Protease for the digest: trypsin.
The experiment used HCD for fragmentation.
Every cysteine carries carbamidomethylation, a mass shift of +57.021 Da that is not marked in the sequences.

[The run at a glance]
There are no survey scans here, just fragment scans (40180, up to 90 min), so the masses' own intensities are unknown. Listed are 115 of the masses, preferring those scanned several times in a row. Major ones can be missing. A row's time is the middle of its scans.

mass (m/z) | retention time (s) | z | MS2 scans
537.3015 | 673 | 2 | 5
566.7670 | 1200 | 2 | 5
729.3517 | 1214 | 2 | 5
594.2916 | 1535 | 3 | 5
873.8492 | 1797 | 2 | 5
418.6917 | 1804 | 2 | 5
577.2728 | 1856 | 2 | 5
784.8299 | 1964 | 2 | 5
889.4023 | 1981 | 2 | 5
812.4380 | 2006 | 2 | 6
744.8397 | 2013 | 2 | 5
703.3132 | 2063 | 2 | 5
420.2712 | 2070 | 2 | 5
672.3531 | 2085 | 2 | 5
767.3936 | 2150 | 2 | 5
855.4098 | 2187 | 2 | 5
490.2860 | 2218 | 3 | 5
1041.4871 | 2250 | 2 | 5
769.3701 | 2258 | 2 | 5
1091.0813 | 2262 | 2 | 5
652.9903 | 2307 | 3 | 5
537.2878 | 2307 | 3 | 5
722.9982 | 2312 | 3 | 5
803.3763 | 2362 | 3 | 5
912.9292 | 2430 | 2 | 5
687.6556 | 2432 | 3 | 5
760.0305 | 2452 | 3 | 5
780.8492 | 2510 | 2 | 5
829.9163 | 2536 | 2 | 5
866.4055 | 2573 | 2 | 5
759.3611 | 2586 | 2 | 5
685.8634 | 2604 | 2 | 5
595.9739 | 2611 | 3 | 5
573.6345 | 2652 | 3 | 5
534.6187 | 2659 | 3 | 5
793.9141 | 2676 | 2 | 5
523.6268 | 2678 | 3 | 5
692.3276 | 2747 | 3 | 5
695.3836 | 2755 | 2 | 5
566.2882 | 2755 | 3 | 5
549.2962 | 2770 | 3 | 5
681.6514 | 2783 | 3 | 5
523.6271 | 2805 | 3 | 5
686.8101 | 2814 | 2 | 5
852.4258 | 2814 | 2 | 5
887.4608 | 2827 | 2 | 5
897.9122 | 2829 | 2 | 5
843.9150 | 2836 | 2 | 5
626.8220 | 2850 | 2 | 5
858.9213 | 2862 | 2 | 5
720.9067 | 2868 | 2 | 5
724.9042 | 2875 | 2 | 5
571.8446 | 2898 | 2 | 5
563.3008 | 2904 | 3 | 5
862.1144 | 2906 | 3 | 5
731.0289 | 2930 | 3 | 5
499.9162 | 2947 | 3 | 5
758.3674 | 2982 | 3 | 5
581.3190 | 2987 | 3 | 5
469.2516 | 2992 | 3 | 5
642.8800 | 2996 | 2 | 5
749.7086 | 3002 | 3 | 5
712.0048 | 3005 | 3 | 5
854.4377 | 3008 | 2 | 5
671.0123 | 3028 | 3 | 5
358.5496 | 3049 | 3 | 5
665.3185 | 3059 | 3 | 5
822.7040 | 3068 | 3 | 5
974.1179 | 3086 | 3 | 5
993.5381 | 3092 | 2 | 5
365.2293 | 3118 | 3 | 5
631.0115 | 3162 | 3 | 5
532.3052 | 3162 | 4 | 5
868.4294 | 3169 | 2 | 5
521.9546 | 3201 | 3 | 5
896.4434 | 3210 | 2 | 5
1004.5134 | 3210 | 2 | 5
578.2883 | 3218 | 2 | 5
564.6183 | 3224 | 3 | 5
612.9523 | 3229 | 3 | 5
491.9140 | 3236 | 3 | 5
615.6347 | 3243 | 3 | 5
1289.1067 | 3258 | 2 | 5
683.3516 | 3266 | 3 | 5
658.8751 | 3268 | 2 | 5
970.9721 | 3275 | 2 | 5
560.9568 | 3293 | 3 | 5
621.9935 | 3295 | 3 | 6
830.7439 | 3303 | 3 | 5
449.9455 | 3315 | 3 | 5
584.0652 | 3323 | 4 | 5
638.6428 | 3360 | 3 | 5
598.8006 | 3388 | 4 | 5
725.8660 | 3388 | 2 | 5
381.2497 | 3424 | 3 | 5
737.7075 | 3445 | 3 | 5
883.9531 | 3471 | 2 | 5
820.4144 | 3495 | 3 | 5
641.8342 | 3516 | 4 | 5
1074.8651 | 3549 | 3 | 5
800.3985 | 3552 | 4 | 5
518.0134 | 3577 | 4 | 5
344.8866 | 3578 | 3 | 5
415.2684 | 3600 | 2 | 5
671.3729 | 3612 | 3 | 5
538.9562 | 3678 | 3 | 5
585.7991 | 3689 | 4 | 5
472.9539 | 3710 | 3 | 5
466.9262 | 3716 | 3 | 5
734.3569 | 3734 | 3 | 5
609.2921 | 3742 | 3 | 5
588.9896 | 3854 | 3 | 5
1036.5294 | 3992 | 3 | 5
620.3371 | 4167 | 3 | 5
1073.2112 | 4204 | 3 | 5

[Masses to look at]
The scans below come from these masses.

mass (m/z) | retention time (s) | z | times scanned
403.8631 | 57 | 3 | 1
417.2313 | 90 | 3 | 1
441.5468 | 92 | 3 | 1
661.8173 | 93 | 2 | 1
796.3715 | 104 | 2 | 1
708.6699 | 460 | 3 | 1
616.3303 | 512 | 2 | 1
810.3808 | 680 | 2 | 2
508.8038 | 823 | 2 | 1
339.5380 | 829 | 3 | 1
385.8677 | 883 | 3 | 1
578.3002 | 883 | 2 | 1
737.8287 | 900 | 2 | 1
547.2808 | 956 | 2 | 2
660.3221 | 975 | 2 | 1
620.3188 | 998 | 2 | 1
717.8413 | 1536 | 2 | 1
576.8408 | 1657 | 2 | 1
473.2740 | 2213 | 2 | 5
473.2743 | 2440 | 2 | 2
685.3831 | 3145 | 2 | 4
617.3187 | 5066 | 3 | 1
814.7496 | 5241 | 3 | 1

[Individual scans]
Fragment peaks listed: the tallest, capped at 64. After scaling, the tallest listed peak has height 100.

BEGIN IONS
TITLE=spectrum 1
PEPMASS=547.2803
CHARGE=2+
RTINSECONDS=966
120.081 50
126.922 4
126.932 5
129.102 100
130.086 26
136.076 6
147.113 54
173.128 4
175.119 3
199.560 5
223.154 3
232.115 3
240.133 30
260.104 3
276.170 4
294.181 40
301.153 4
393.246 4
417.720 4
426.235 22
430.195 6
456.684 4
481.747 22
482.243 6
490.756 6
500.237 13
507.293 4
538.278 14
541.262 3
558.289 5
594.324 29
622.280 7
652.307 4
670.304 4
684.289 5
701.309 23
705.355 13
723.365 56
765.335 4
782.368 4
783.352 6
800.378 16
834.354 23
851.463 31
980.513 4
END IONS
ID: (+42.01)-AEKESNVFK
Probability: 99%
Labelled peaks: 147.11: y1+ +K, 294.18: y2+ +F, 393.25: y3+ +V, 507.29: y4+ +N, 594.32: y5+ +S, 723.37: y6+ +E, 851.46: y7+ +K, 426.24: y7++, 980.51: y8+ +E, 490.76: y8++, 500.24: b4+, 701.31: b6+ +SN, 800.38: b7+ +V, 129.10: y1-H2O+, 130.09: y1-NH3+, 276.17: y2-H2O+, 705.36: y6-H2O+, 417.72: y7-NH3++, 481.75: y8-H2O++, 482.24: y8-NH3++, 684.29: b6-NH3+, 782.37: b7-H2O+, 783.35: b7-NH3+, 538.28: prec-H2O++, 301.15: int(SNV), 430.20: int(ESNV), 120.08: imm F

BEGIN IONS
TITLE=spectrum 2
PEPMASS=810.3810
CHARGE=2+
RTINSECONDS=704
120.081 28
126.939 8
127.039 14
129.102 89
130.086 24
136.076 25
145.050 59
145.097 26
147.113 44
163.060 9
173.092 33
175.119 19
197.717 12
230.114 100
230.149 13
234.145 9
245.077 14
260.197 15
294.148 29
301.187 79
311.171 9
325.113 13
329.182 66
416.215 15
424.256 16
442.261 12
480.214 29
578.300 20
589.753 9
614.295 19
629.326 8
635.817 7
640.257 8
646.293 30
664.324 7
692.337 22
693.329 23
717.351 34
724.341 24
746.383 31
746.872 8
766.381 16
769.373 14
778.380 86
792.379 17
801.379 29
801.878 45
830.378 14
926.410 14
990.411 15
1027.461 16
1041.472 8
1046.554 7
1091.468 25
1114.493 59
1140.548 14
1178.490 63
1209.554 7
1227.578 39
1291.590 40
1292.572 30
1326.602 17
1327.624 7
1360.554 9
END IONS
ID: TAGVLSTCHNVGEM(+15.99)K
Probability: 99%
Labelled peaks: 147.11: y1+ +K, 294.15: y2+ +M(+15.99), 480.21: y4+ +GE, 693.33: y6+ +NV, 830.38: y7+ +H, 990.41: y8+ +C, 1091.47: y9+ +T, 1178.49: y10+ +S, 589.75: y10++, 1291.59: y11+ +L, 646.29: y11++, 724.34: y13++ +GV, 173.09: b2+ +TA, 230.11: b3+ +G, 329.18: b4+ +V, 442.26: b5+ +L, 1041.47: b10+, 1140.55: b11+ +V, 1326.60: b13+ +GE, 129.10: y1-H2O+, 130.09: y1-NH3+, 230.15: y2-CH4SO+, 416.22: y4-CH4SO+, 629.33: y6-CH4SO+, 766.38: y7-CH4SO+, 926.41: y8-CH4SO+, 1027.46: y9-CH4SO+, 1114.49: y10-CH4SO+, 1227.58: y11-CH4SO+, 614.30: y11-CH4SO++, 692.34: y13-CH4SO++, 311.17: b4-H2O+, 424.26: b5-H2O+, 145.10: a2+, 301.19: a4+, 778.38: prec-CH4SO++, 801.38: prec-H2O++, 801.88: prec-NH3++

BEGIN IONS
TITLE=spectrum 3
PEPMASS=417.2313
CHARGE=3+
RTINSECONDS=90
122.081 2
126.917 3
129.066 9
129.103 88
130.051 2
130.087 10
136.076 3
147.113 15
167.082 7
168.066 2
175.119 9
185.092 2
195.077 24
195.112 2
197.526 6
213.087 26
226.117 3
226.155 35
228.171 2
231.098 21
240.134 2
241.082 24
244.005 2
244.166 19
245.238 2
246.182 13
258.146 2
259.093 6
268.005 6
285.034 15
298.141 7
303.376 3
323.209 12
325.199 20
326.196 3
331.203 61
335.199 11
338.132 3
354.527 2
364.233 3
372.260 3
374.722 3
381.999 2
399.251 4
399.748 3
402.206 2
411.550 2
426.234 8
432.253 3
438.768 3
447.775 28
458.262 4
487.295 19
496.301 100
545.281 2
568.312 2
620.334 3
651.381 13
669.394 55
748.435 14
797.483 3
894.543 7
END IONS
ID: EEPPKPAEKPK
Probability: 99%
Labelled peaks: 147.11: y1+ +K, 244.17: y2+ +P, 372.26: y3+ +K, 669.39: y6+ +PAE, 335.20: y6++, 797.48: y7+ +K, 399.25: y7++, 894.54: y8+ +P, 447.78: y8++, 496.30: y9++ +P, 331.20: y9+++, 259.09: b2+ +EE, 129.10: y1-H2O+, 130.09: y1-NH3+, 226.16: y2-H2O+, 651.38: y6-H2O+, 326.20: y6-H2O++, 438.77: y8-H2O++, 487.30: y9-H2O++, 241.08: b2-H2O+, 338.13: b3-H2O+, 231.10: a2+, 195.11: int(PP), 240.13: int(EK-H2O), 258.15: int(EK), 298.14: int(PAE), 323.21: int(PPK), 426.23: int(KPAE)

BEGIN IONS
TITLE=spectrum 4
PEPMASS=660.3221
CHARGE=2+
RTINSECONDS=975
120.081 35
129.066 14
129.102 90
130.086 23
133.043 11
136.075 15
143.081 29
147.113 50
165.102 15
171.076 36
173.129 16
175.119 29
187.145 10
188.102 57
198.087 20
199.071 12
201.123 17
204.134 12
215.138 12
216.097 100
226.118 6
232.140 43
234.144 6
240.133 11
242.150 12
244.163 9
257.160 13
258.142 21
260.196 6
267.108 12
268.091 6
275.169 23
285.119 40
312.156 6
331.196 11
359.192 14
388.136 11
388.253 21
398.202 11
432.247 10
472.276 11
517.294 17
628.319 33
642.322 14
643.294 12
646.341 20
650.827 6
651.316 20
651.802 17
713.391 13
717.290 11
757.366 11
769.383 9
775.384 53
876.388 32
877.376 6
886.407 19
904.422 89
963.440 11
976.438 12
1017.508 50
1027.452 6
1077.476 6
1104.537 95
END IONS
ID: NTSLEEEEIQK
Probability: 99%
Labelled peaks: 147.11: y1+ +K, 275.17: y2+ +Q, 388.25: y3+ +I, 517.29: y4+ +E, 646.34: y5+ +E, 775.38: y6+ +E, 904.42: y7+ +E, 1017.51: y8+ +L, 1104.54: y9+ +S, 216.10: b2+ +NT, 129.10: y1-H2O+, 130.09: y1-NH3+, 257.16: y2-H2O+, 258.14: y2-NH3+, 757.37: y6-H2O+, 886.41: y7-H2O+, 198.09: b2-H2O+, 199.07: b2-NH3+, 285.12: b3-H2O+, 398.20: b4-H2O+, 1027.45: b9-H2O+, 188.10: a2+, 651.32: prec-H2O++, 651.80: prec-NH3++, 173.13: int(SL-CO), 201.12: int(SL), 242.15: int(IQ), 388.14: int(EEE)

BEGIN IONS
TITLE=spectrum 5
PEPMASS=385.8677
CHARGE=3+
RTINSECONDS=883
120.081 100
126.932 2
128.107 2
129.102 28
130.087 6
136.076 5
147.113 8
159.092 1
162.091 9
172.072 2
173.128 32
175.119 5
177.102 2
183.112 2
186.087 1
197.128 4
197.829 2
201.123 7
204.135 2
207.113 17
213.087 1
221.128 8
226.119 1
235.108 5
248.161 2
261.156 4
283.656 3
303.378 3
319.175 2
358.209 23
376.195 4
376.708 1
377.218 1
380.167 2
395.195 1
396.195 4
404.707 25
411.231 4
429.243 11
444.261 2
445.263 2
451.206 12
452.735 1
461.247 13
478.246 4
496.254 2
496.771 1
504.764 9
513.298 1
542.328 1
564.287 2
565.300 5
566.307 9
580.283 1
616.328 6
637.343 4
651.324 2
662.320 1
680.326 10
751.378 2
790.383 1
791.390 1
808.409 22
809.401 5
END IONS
ID: FSIGNAHAPGGK
Probability: 99%
Labelled peaks: 147.11: y1+ +K, 204.14: y2+ +G, 261.16: y3+ +G, 358.21: y4+ +P, 429.24: y5+ +A, 566.31: y6+ +H, 283.66: y6++, 637.34: y7+ +A, 319.18: y7++, 751.38: y8+ +N, 376.20: y8++, 808.41: y9+ +G, 404.71: y9++, 461.25: y10++ +I, 504.76: y11++ +S, 235.11: b2+ +FS, 129.10: y1-H2O+, 130.09: y1-NH3+, 396.20: y9-NH3++, 452.74: y10-NH3++, 496.25: y11-NH3++, 207.11: a2+, 172.07: int(GN), 173.13: int(SI-CO), 183.11: int(SI-H2O), 186.09: int(NA), 201.12: int(SI), 226.12: int(APG), 380.17: int(GNAH), 120.08: imm F

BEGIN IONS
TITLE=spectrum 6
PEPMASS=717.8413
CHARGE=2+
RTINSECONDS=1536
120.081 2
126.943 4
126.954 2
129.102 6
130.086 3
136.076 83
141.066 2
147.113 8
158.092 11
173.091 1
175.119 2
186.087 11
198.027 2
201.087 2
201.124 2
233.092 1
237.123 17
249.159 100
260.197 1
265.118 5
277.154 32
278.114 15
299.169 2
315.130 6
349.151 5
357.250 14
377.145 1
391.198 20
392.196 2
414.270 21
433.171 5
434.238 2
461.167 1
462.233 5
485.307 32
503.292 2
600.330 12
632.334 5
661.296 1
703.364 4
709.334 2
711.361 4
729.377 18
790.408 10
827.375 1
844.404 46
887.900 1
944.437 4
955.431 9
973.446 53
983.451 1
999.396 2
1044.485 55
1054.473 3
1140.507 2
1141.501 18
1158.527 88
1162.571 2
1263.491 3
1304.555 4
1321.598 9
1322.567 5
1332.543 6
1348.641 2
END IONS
ID: LYNAEDEDAGPLK
Probability: 99%
Labelled peaks: 147.11: y1+ +K, 260.20: y2+ +L, 357.25: y3+ +P, 414.27: y4+ +G, 485.31: y5+ +A, 600.33: y6+ +D, 729.38: y7+ +E, 844.40: y8+ +D, 973.45: y9+ +E, 1044.49: y10+ +A, 1158.53: y11+ +N, 1321.60: y12+ +Y, 661.30: y12++, 277.15: b2+ +LY, 391.20: b3+ +N, 462.23: b4+ +A, 129.10: y1-H2O+, 130.09: y1-NH3+, 711.36: y7-H2O+, 827.38: y8-NH3+, 955.43: y9-H2O+, 1140.51: y11-H2O+, 1141.50: y11-NH3+, 1304.56: y12-NH3+, 249.16: a2+, 434.24: a4+, 709.33: prec-NH3++, 158.09: int(NA-CO), 173.09: int(AE-CO), 186.09: int(NA), 201.09: int(AE), 278.11: int(YN), 315.13: int(NAE), 349.15: int(YNA), 136.08: imm Y

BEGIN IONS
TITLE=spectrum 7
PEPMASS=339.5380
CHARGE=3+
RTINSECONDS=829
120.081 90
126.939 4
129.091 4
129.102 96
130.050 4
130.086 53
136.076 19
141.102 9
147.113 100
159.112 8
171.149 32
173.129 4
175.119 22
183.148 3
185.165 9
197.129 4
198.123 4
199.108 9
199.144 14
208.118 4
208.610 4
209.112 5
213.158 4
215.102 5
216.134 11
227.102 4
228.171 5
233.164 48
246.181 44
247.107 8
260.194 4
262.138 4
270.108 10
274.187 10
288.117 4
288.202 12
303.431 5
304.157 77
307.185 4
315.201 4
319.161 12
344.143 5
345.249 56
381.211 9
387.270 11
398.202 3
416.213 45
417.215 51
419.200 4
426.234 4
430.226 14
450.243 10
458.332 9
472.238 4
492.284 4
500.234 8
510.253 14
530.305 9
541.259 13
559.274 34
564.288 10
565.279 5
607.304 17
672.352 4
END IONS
ID: SKVDEIVVK
Probability: 99%
Labelled peaks: 147.11: y1+ +K, 246.18: y2+ +V, 345.25: y3+ +V, 173.13: y3++, 458.33: y4+ +I, 216.13: b2+ +SK, 315.20: b3+ +V, 430.23: b4+ +D, 559.27: b5+ +E, 672.35: b6+ +I, 129.10: y1-H2O+, 130.09: y1-NH3+, 228.17: y2-H2O+, 198.12: b2-H2O+, 199.11: b2-NH3+, 541.26: b5-H2O+, 344.14: int(VDE), 472.24: int(KVDE)

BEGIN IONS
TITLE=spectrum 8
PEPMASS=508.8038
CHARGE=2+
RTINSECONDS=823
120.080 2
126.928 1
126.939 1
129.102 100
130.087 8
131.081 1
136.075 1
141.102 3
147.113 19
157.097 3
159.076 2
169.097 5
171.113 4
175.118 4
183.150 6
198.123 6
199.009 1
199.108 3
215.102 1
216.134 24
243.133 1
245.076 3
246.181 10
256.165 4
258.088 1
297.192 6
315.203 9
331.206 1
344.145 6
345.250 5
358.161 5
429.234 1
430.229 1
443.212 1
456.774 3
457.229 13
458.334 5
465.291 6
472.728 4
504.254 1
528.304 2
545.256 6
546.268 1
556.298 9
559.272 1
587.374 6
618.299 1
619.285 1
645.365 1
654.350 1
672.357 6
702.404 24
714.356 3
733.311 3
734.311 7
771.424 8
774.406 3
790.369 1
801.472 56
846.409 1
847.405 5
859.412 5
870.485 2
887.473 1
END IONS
Same neutral mass as scan 7, in a different charge state and at about the same time. Recurring here: that scan's b3+, b4+, b5+, b6+, y1+, y2+, y3+ and y4+.
ID: SKVDEIVVK
Probability: 99%
Labelled peaks: 147.11: y1+ +K, 246.18: y2+ +V, 345.25: y3+ +V, 458.33: y4+ +I, 587.37: y5+ +E, 702.40: y6+ +D, 801.47: y7+ +V, 465.29: y8++ +K, 216.13: b2+ +SK, 315.20: b3+ +V, 430.23: b4+ +D, 559.27: b5+ +E, 672.36: b6+ +I, 771.42: b7+ +V, 870.49: b8+ +V, 129.10: y1-H2O+, 130.09: y1-NH3+, 456.77: y8-NH3++, 198.12: b2-H2O+, 199.11: b2-NH3+, 297.19: b3-H2O+, 654.35: b6-H2O+, 215.10: int(VD), 243.13: int(EI), 245.08: int(DE), 344.15: int(VDE), 358.16: int(DEI), 457.23: int(VDEI)

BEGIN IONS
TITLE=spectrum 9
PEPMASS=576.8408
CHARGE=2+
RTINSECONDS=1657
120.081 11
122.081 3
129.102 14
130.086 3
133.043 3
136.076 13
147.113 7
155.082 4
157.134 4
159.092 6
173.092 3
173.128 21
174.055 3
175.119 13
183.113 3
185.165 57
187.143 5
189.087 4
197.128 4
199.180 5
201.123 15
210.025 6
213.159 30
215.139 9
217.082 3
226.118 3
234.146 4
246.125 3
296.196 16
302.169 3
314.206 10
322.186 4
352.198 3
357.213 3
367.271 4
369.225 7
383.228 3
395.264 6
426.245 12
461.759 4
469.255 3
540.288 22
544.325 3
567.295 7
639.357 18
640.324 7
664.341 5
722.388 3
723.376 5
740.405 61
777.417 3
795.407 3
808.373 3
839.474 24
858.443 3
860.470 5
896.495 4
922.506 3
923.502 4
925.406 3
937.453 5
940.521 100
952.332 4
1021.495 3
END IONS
ID: VITVTVNGPPR
Probability: 99%
Labelled peaks: 175.12: y1+ +R, 369.23: y3+ +PP, 426.25: y4+ +G, 540.29: y5+ +N, 639.36: y6+ +V, 740.41: y7+ +T, 839.47: y8+ +V, 940.52: y9+ +T, 213.16: b2+ +VI, 314.21: b3+ +T, 352.20: y3-NH3+, 722.39: y7-H2O+, 723.38: y7-NH3+, 922.51: y9-H2O+, 923.50: y9-NH3+, 461.76: y9-H2O++, 296.20: b3-H2O+, 395.26: b4-H2O+, 185.17: a2+, 155.08: int(GP), 173.13: int(TV-CO), 183.11: int(TV-H2O), 187.14: int(IT-CO), 197.13: int(IT-H2O), 201.12: int(TV), 215.14: int(IT), 302.17: int(TVT)

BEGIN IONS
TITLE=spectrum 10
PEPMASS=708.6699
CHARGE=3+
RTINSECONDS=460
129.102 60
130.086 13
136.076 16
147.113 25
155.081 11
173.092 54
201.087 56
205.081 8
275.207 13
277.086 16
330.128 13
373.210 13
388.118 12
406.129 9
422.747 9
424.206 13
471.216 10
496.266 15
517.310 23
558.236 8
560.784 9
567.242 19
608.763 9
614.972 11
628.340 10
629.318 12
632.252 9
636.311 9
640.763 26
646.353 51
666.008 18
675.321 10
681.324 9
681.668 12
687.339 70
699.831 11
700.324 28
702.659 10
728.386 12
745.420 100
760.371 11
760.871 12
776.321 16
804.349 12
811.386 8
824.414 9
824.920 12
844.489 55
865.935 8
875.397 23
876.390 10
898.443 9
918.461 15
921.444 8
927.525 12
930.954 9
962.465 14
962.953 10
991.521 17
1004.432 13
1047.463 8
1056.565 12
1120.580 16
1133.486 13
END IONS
ID: AEEM(+15.99)KGNVEEM(+15.99)VVENQKK
Probability: 99%
Labelled peaks: 147.11: y1+ +K, 275.21: y2+ +K, 517.31: y4+ +NQ, 646.35: y5+ +E, 745.42: y6+ +V, 373.21: y6++, 844.49: y7+ +V, 422.75: y7++, 991.52: y8+ +M(+15.99), 496.27: y8++, 1120.58: y9+ +E, 560.78: y9++, 760.37: y13++, 824.41: y14++ +K, 962.47: y16++ +EM(+15.99), 201.09: b2+ +AE, 330.13: b3+ +E, 776.32: b7+, 875.40: b8+ +V, 1004.43: b9+ +E, 1133.49: b10+ +E, 567.24: b10++, 640.76: b11++ +M(+15.99), 804.35: b14++ +VVE, 129.10: y1-H2O+, 130.09: y1-NH3+, 628.34: y5-H2O+, 629.32: y5-NH3+, 728.39: y6-NH3+, 927.53: y8-CH4SO+, 1056.57: y9-CH4SO+, 558.24: b10-H2O++, 632.25: b11-NH3++, 173.09: a2+, 687.34: prec-CH4SO+++, 702.66: prec-H2O+++, 277.09: int(EM(+15.99)), 388.12: int(EEM(+15.99)-H2O), 406.13: int(EEM(+15.99)), 471.22: int(VENQ), 760.87: y13++ iso1, 824.92: y14++ iso1

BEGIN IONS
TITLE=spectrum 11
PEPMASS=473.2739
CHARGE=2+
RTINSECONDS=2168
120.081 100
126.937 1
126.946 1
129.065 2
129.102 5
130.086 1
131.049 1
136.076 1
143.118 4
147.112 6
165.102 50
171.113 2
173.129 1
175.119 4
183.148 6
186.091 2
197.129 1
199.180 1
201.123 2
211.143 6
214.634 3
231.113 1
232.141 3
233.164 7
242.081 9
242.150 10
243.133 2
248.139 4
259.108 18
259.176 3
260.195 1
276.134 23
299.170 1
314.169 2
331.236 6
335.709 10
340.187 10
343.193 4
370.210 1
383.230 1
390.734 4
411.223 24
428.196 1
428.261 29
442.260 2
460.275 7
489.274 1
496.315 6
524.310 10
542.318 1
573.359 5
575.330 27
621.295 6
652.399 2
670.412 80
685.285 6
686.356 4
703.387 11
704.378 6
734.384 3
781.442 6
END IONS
ID: FQPLEALK
Probability: 95%
Labelled peaks: 147.11: y1+ +K, 260.20: y2+ +L, 331.24: y3+ +A, 460.28: y4+ +E, 573.36: y5+ +L, 670.41: y6+ +P, 335.71: y6++, 276.13: b2+ +FQ, 129.10: y1-H2O+, 130.09: y1-NH3+, 652.40: y6-H2O+, 781.44: y7-NH3+, 390.73: y7-H2O++, 259.11: b2-NH3+, 248.14: a2+, 183.15: int(PL-CO), 211.14: int(PL), 243.13: int(LE), 314.17: int(LEA), 340.19: int(PLE), 411.22: int(PLEA), 524.31: int(PLEAL), 120.08: imm F

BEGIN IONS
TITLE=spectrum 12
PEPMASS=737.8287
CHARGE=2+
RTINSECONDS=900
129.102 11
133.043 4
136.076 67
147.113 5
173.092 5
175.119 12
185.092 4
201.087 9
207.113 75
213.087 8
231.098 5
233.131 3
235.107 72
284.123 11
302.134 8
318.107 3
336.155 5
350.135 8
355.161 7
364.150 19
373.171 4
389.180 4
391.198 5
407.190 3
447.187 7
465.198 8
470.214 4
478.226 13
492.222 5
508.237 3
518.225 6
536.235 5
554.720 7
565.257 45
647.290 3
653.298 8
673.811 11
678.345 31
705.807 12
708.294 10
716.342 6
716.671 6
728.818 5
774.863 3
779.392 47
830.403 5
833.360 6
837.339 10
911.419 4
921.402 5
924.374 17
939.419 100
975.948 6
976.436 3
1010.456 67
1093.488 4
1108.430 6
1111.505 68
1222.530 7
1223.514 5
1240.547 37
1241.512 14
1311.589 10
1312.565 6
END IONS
ID: YAETACTLSSSER
Probability: 99%
Labelled peaks: 175.12: y1+ +R, 478.23: y4+ +SSE, 565.26: y5+ +S, 678.35: y6+ +L, 779.39: y7+ +T, 939.42: y8+ +C, 470.21: y8++, 1010.46: y9+ +A, 1111.51: y10+ +T, 1240.55: y11+ +E, 1311.59: y12+ +A, 235.11: b2+ +YA, 364.15: b3+ +E, 465.20: b4+ +T, 536.24: b5+ +A, 921.40: y8-H2O+, 1093.49: y10-H2O+, 1222.53: y11-H2O+, 1223.51: y11-NH3+, 647.29: y12-H2O++, 447.19: b4-H2O+, 518.23: b5-H2O+, 207.11: a2+, 336.16: a3+, 508.24: a5+, 728.82: prec-H2O++, 173.09: int(TA), 201.09: int(AE), 213.09: int(ET-H2O), 231.10: int(ET), 284.12: int(AET-H2O), 302.13: int(AET), 373.17: int(AETA), 133.04: imm C(cam), 136.08: imm Y

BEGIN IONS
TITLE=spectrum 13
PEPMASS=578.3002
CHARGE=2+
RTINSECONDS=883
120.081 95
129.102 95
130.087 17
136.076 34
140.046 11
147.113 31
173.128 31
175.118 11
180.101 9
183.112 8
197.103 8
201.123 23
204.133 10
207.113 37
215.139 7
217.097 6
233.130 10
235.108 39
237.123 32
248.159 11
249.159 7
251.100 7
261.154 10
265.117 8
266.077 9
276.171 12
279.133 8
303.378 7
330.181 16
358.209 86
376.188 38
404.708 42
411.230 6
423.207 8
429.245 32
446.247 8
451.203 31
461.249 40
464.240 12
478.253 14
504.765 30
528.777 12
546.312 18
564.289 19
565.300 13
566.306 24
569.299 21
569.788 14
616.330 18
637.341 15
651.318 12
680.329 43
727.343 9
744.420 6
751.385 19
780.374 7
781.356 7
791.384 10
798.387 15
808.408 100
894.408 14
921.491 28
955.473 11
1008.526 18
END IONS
Same neutral mass as scan 5, in a different charge state and at about the same time. Shared peaks include scan 5's y5+, y6+, y7+, y8+, y9+, y9++, y10++ and y11++.
ID: FSIGNAHAPGGK
Probability: 99%
Labelled peaks: 147.11: y1+ +K, 204.13: y2+ +G, 261.15: y3+ +G, 358.21: y4+ +P, 429.25: y5+ +A, 566.31: y6+ +H, 637.34: y7+ +A, 751.39: y8+ +N, 808.41: y9+ +G, 404.71: y9++, 921.49: y10+ +I, 461.25: y10++, 1008.53: y11+ +S, 504.77: y11++, 235.11: b2+ +FS, 798.39: b8+, 129.10: y1-H2O+, 130.09: y1-NH3+, 791.38: y9-NH3+, 217.10: b2-H2O+, 330.18: b3-H2O+, 780.37: b8-H2O+, 781.36: b8-NH3+, 207.11: a2+, 569.30: prec-H2O++, 569.79: prec-NH3++, 173.13: int(SI-CO), 183.11: int(SI-H2O), 201.12: int(SI), 120.08: imm F

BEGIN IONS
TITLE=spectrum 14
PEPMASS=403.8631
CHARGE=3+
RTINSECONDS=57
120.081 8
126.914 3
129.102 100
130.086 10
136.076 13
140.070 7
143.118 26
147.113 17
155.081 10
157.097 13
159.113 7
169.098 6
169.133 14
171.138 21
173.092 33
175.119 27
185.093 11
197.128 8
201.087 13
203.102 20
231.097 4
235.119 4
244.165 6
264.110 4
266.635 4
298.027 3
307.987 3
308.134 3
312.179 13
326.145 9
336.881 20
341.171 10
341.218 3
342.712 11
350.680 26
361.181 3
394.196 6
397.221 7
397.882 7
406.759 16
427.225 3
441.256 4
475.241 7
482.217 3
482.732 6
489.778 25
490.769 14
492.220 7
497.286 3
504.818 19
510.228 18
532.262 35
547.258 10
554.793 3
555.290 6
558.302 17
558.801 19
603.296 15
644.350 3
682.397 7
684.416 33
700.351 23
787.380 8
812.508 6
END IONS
ID: STHPSPAGYHR
Probability: 99%
Labelled peaks: 175.12: y1+ +R, 312.18: y2+ +H, 475.24: y3+ +Y, 532.26: y4+ +G, 266.64: y4++, 603.30: y5+ +A, 700.35: y6+ +P, 350.68: y6++, 787.38: y7+ +S, 394.20: y7++, 341.17: y9+++ +HP, 326.15: b3+ +STH, 510.23: b5+ +PS, 308.13: b3-H2O+, 492.22: b5-H2O+, 136.08: imm Y

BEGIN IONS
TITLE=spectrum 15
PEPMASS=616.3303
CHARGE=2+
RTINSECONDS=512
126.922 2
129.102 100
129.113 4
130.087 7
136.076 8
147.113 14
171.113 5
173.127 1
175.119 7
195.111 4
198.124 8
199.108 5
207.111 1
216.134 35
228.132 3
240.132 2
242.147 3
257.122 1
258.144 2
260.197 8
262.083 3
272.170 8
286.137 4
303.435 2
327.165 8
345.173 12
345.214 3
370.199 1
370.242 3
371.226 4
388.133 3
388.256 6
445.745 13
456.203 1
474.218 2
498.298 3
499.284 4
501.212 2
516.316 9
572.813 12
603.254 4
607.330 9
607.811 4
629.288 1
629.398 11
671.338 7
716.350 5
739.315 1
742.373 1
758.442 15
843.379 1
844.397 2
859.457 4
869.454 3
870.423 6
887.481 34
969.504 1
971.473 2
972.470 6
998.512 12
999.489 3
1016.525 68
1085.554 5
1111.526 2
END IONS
ID: SKEEEIQQLK
Probability: 99%
Labelled peaks: 147.11: y1+ +K, 260.20: y2+ +L, 388.26: y3+ +Q, 516.32: y4+ +Q, 629.40: y5+ +I, 758.44: y6+ +E, 887.48: y7+ +E, 1016.53: y8+ +E, 572.81: y9++ +K, 216.13: b2+ +SK, 345.17: b3+ +E, 474.22: b4+ +E, 603.25: b5+ +E, 716.35: b6+ +I, 844.40: b7+ +Q, 972.47: b8+ +Q, 1085.55: b9+ +L, 129.10: y1-H2O+, 130.09: y1-NH3+, 370.24: y3-H2O+, 371.23: y3-NH3+, 499.28: y4-NH3+, 998.51: y8-H2O+, 999.49: y8-NH3+, 198.12: b2-H2O+, 199.11: b2-NH3+, 327.17: b3-H2O+, 456.20: b4-H2O+, 607.33: prec-H2O++, 607.81: prec-NH3++, 240.13: int(KE-H2O), 257.12: int(QQ), 258.14: int(KE), 388.13: int(EEE)

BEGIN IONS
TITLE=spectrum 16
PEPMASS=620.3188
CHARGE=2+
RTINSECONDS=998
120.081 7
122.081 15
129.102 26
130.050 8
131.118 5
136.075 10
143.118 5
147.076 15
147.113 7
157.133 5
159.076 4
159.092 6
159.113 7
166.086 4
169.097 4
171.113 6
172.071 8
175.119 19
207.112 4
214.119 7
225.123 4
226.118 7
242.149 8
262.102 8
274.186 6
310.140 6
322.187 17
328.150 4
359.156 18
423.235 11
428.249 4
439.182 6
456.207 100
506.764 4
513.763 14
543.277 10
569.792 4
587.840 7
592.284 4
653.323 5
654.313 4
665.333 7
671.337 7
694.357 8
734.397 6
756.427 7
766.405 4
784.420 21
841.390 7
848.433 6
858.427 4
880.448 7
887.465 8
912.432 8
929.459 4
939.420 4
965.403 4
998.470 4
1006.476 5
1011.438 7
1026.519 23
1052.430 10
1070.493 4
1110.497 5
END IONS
ID: IQDKEGIPPDQ
Probability: 65%
Not ruled out: IQDKEGLPPDQ (25%)
Labelled peaks for the leading candidate: 147.08: y1+ +Q, 262.10: y2+ +D, 359.16: y3+ +P, 456.21: y4+ +P, 998.47: y9+, 242.15: b2+ +IQ, 671.34: b6+, 784.42: b7+ +I, 130.05: y1-NH3+, 439.18: y4-NH3+, 225.12: b2-NH3+, 653.32: b6-H2O+, 654.31: b6-NH3+, 766.41: b7-H2O+, 756.43: a7+, 310.14: int(PPD), 428.25: int(KEGI)

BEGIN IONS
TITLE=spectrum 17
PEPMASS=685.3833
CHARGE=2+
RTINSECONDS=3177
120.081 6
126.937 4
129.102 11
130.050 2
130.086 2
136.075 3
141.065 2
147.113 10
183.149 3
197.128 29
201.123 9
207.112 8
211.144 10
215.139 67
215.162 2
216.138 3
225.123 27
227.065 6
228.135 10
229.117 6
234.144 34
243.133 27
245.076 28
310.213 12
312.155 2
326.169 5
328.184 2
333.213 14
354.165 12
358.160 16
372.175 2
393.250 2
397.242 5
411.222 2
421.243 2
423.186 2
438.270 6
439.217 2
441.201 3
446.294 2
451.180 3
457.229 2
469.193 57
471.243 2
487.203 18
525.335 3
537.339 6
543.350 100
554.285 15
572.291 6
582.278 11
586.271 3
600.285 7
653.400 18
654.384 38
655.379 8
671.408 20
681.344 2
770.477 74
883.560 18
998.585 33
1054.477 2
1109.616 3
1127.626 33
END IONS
ID: ELEDIVQPIVSK
Probability: 50%
Not ruled out: ELEDIVQPLVSK (50%)
Labelled peaks for the leading candidate: 147.11: y1+ +K, 234.14: y2+ +S, 333.21: y3+ +V, 446.29: y4+ +I, 543.35: y5+ +P, 671.41: y6+ +Q, 770.48: y7+ +V, 883.56: y8+ +I, 998.59: y9+ +D, 1127.63: y10+ +E, 243.13: b2+ +EL, 372.18: b3+ +E, 487.20: b4+ +D, 600.29: b5+ +I, 129.10: y1-H2O+, 130.09: y1-NH3+, 525.34: y5-H2O+, 653.40: y6-H2O+, 654.38: y6-NH3+, 1109.62: y10-H2O+, 225.12: b2-H2O+, 354.17: b3-H2O+, 469.19: b4-H2O+, 582.28: b5-H2O+, 681.34: b6-H2O+, 215.14: a2+, 572.29: a5+, 183.15: int(PI-CO), 201.12: int(DI-CO), 211.14: int(PI), 227.07: int(ED-H2O), 228.14: int(VQ), 229.12: int(DI), 245.08: int(ED), 310.21: int(PIV), 328.18: int(DIV), 358.16: int(LED), 397.24: int(PIVS), 438.27: int(IVQP), 457.23: int(EDIV), 471.24: int(LEDI)

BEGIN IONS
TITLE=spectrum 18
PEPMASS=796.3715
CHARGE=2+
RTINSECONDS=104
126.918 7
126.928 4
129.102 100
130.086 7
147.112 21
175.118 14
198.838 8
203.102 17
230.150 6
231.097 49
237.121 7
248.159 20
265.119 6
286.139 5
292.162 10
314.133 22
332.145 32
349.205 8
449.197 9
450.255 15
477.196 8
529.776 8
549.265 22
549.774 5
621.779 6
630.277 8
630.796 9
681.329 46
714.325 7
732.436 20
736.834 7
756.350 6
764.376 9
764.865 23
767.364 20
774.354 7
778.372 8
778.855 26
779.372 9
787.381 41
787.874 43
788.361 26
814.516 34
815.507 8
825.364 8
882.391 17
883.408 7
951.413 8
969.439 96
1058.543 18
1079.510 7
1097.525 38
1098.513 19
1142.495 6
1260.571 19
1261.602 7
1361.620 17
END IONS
ID: TETYKSDSTETTTK
Probability: 99%
Labelled peaks: 147.11: y1+ +K, 248.16: y2+ +T, 349.21: y3+ +T, 450.26: y4+ +T, 767.36: y7+ +STE, 882.39: y8+ +D, 969.44: y9+ +S, 1097.53: y10+ +K, 549.27: y10++, 1260.57: y11+ +Y, 630.80: y11++, 1361.62: y12+ +T, 681.33: y12++, 231.10: b2+ +TE, 332.15: b3+ +T, 825.36: b7+, 1142.50: b10+ +STE, 129.10: y1-H2O+, 130.09: y1-NH3+, 230.15: y2-H2O+, 951.41: y9-H2O+, 1079.51: y10-H2O+, 736.83: y13-H2O++, 314.13: b3-H2O+, 477.20: b4-H2O+, 714.33: b13-H2O++, 203.10: a2+, 292.16: int(YK)

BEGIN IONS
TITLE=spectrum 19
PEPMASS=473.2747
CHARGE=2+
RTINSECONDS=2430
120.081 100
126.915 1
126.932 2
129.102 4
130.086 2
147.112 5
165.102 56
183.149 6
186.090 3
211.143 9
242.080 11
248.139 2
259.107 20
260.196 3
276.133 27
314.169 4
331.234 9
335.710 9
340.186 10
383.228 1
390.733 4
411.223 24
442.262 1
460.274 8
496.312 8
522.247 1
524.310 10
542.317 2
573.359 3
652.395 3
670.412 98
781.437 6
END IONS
Same precursor as scan 11, but 4 min later. Recurring here: scan 11's b2+, y1+, y2+, y3+, y4+, y5+, y6+ and y6++.
ID: FQPLEALK
Probability: 99%
Labelled peaks: 147.11: y1+ +K, 260.20: y2+ +L, 331.23: y3+ +A, 460.27: y4+ +E, 573.36: y5+ +L, 670.41: y6+ +P, 335.71: y6++, 276.13: b2+ +FQ, 129.10: y1-H2O+, 130.09: y1-NH3+, 442.26: y4-H2O+, 652.40: y6-H2O+, 390.73: y7-H2O++, 259.11: b2-NH3+, 248.14: a2+, 183.15: int(PL-CO), 211.14: int(PL), 314.17: int(LEA), 340.19: int(PLE), 411.22: int(PLEA), 524.31: int(PLEAL), 120.08: imm F

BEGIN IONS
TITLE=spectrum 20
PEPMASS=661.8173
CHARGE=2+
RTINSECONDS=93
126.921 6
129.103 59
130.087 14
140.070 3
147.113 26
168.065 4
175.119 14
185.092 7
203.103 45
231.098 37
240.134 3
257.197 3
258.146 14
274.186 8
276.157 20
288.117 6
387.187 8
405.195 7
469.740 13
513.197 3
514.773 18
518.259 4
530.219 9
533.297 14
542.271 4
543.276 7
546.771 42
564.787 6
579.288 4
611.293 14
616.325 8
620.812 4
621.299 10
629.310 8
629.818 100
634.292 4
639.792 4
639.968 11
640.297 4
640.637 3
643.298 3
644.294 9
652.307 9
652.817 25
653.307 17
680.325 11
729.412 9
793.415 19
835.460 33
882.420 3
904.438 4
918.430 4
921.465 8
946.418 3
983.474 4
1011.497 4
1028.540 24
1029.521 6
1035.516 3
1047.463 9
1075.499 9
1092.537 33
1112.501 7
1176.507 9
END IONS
ID: TEGNQLM(+15.99)KEEK
Probability: 99%
Labelled peaks: 147.11: y1+ +K, 276.16: y2+ +E, 405.20: y3+ +E, 533.30: y4+ +K, 680.33: y5+ +M(+15.99), 793.42: y6+ +L, 921.47: y7+ +Q, 1035.52: y8+ +N, 518.26: y8++, 1092.54: y9+ +G, 546.77: y9++, 611.29: y10++ +E, 231.10: b2+ +TE, 288.12: b3+ +G, 530.22: b5+ +NQ, 643.30: b6+ +L, 918.43: b8+ +M(+15.99)K, 1047.46: b9+ +E, 1176.51: b10+ +E, 129.10: y1-H2O+, 130.09: y1-NH3+, 258.15: y2-H2O+, 387.19: y3-H2O+, 616.33: y5-CH4SO+, 729.41: y6-CH4SO+, 904.44: y7-NH3+, 1028.54: y9-CH4SO+, 1075.50: y9-NH3+, 514.77: y9-CH4SO++, 513.20: b5-NH3+, 983.47: b9-CH4SO+, 203.10: a2+, 629.82: prec-CH4SO++, 652.82: prec-H2O++, 653.31: prec-NH3++

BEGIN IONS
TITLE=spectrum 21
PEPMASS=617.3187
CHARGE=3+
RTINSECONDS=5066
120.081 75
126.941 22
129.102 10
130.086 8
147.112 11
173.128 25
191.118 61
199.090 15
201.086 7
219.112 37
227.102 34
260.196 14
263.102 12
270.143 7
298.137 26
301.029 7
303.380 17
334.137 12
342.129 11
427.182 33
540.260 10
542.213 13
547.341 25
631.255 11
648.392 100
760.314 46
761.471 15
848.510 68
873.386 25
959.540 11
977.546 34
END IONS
ID: AFDPEAEIESLTSSLLK
Probability: 99%
Labelled peaks: 147.11: y1+ +K, 260.20: y2+ +L, 547.34: y5+ +SSL, 648.39: y6+ +T, 761.47: y7+ +L, 848.51: y8+ +S, 977.55: y9+ +E, 219.11: b2+ +AF, 334.14: b3+ +D, 760.31: b7+, 873.39: b8+ +I, 129.10: y1-H2O+, 130.09: y1-NH3+, 959.54: y9-H2O+, 191.12: a2+, 201.09: int(EA), 227.10: int(PE), 263.10: int(FD), 298.14: int(PEA), 342.13: int(DPE), 427.18: int(PEAE), 540.26: int(PEAEI), 120.08: imm F

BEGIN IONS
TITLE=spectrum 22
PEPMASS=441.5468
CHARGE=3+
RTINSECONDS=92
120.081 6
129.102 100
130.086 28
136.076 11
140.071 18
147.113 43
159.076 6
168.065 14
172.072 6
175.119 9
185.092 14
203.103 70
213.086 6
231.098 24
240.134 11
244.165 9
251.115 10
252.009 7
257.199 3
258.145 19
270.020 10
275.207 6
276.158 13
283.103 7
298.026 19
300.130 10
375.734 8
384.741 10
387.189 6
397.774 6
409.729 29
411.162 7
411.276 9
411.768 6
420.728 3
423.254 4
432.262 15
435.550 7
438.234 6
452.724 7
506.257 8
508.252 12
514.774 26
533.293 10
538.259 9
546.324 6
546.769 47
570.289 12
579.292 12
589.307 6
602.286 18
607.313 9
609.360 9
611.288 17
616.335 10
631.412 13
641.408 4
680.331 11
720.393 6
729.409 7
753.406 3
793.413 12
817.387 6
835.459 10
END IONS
The same neutral mass as scan 20, at another charge and at about the same time. The peaks in common include scan 20's b2+, y1+, y2+, y4+, y5+, y6+, y9++ and y10++.
ID: TEGNQLM(+15.99)KEEK
Probability: 99%
Labelled peaks: 147.11: y1+ +K, 276.16: y2+ +E, 203.10: y3++ +E, 533.29: y4+ +K, 680.33: y5+ +M(+15.99), 793.41: y6+ +L, 546.77: y9++ +GNQ, 611.29: y10++ +E, 231.10: b2+ +TE, 129.10: y1-H2O+, 130.09: y1-NH3+, 258.15: y2-H2O+, 387.19: y3-H2O+, 616.34: y5-CH4SO+, 452.72: y7-NH3++, 514.77: y9-CH4SO++, 538.26: y9-NH3++, 579.29: y10-CH4SO++, 602.29: y10-H2O++, 213.09: b2-H2O+, 300.13: int(GNQ)

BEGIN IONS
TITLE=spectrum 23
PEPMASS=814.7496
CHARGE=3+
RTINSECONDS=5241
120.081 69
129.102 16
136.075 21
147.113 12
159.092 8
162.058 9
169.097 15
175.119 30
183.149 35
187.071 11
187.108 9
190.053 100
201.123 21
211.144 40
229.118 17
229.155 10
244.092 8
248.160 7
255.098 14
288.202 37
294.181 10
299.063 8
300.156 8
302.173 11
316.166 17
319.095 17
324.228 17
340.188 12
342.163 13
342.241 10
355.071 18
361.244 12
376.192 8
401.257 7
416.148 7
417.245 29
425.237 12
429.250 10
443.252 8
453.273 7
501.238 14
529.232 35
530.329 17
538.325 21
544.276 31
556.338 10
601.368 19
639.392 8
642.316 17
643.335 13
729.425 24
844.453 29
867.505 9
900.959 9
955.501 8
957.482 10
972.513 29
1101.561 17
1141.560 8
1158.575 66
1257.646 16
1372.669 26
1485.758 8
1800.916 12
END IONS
ID: (+42.01)-M(+15.99)EPILPAFIDVGEQDQALEIR
Probability: 99%
Labelled peaks: 175.12: y1+ +R, 288.20: y2+ +I, 417.25: y3+ +E, 530.33: y4+ +L, 601.37: y5+ +A, 729.43: y6+ +Q, 844.45: y7+ +D, 972.51: y8+ +Q, 1101.56: y9+ +E, 1158.58: y10+ +G, 1257.65: y11+ +V, 1372.67: y12+ +D, 1485.76: y13+ +I, 1800.92: y16+ +PAF, 900.96: y16++, 190.05: b1+ +(+42.01)-M(+15.99), 319.10: b2+ +E, 416.15: b3+ +P, 529.23: b4+ +I, 642.32: b5+ +L, 957.48: b8+ +PAF, 255.10: b2-CH4SO+, 162.06: a1+, 501.24: a4+, 169.10: int(PA), 183.15: int(PI-CO), 187.07: int(GE), 201.12: int(ID-CO), 211.14: int(PI), 229.12: int(ID), 244.09: int(QD), 316.17: int(PAF), 324.23: int(PIL), 340.19: int(EPI), 429.25: int(LPAF), 453.27: int(EPIL), 544.28: int(PAFID), 120.08: imm F

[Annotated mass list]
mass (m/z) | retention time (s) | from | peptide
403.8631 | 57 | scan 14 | STHPSPAGYHR
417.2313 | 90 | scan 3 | EEPPKPAEKPK
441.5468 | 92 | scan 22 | TEGNQLM(+15.99)KEEK
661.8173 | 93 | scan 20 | TEGNQLM(+15.99)KEEK
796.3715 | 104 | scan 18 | TETYKSDSTETTTK
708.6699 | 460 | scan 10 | AEEM(+15.99)KGNVEEM(+15.99)VVENQKK
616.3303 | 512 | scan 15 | SKEEEIQQLK
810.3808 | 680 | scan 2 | TAGVLSTCHNVGEM(+15.99)K
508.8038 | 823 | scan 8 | SKVDEIVVK
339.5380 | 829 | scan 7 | SKVDEIVVK
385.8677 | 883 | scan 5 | FSIGNAHAPGGK
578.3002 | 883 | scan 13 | FSIGNAHAPGGK
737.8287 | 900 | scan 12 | YAETACTLSSSER
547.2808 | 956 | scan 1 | (+42.01)-AEKESNVFK
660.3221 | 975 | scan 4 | NTSLEEEEIQK
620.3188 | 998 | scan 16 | IQDKEGIPPDQ (I or L uncertain)
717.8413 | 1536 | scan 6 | LYNAEDEDAGPLK
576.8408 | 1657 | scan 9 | VITVTVNGPPR
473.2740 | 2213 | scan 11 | FQPLEALK
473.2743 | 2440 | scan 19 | FQPLEALK
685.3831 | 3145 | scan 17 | ELEDIVQPIVSK (I or L uncertain)
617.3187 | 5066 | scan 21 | AFDPEAEIESLTSSLLK
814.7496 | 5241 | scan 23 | (+42.01)-M(+15.99)EPILPAFIDVGEQDQALEIR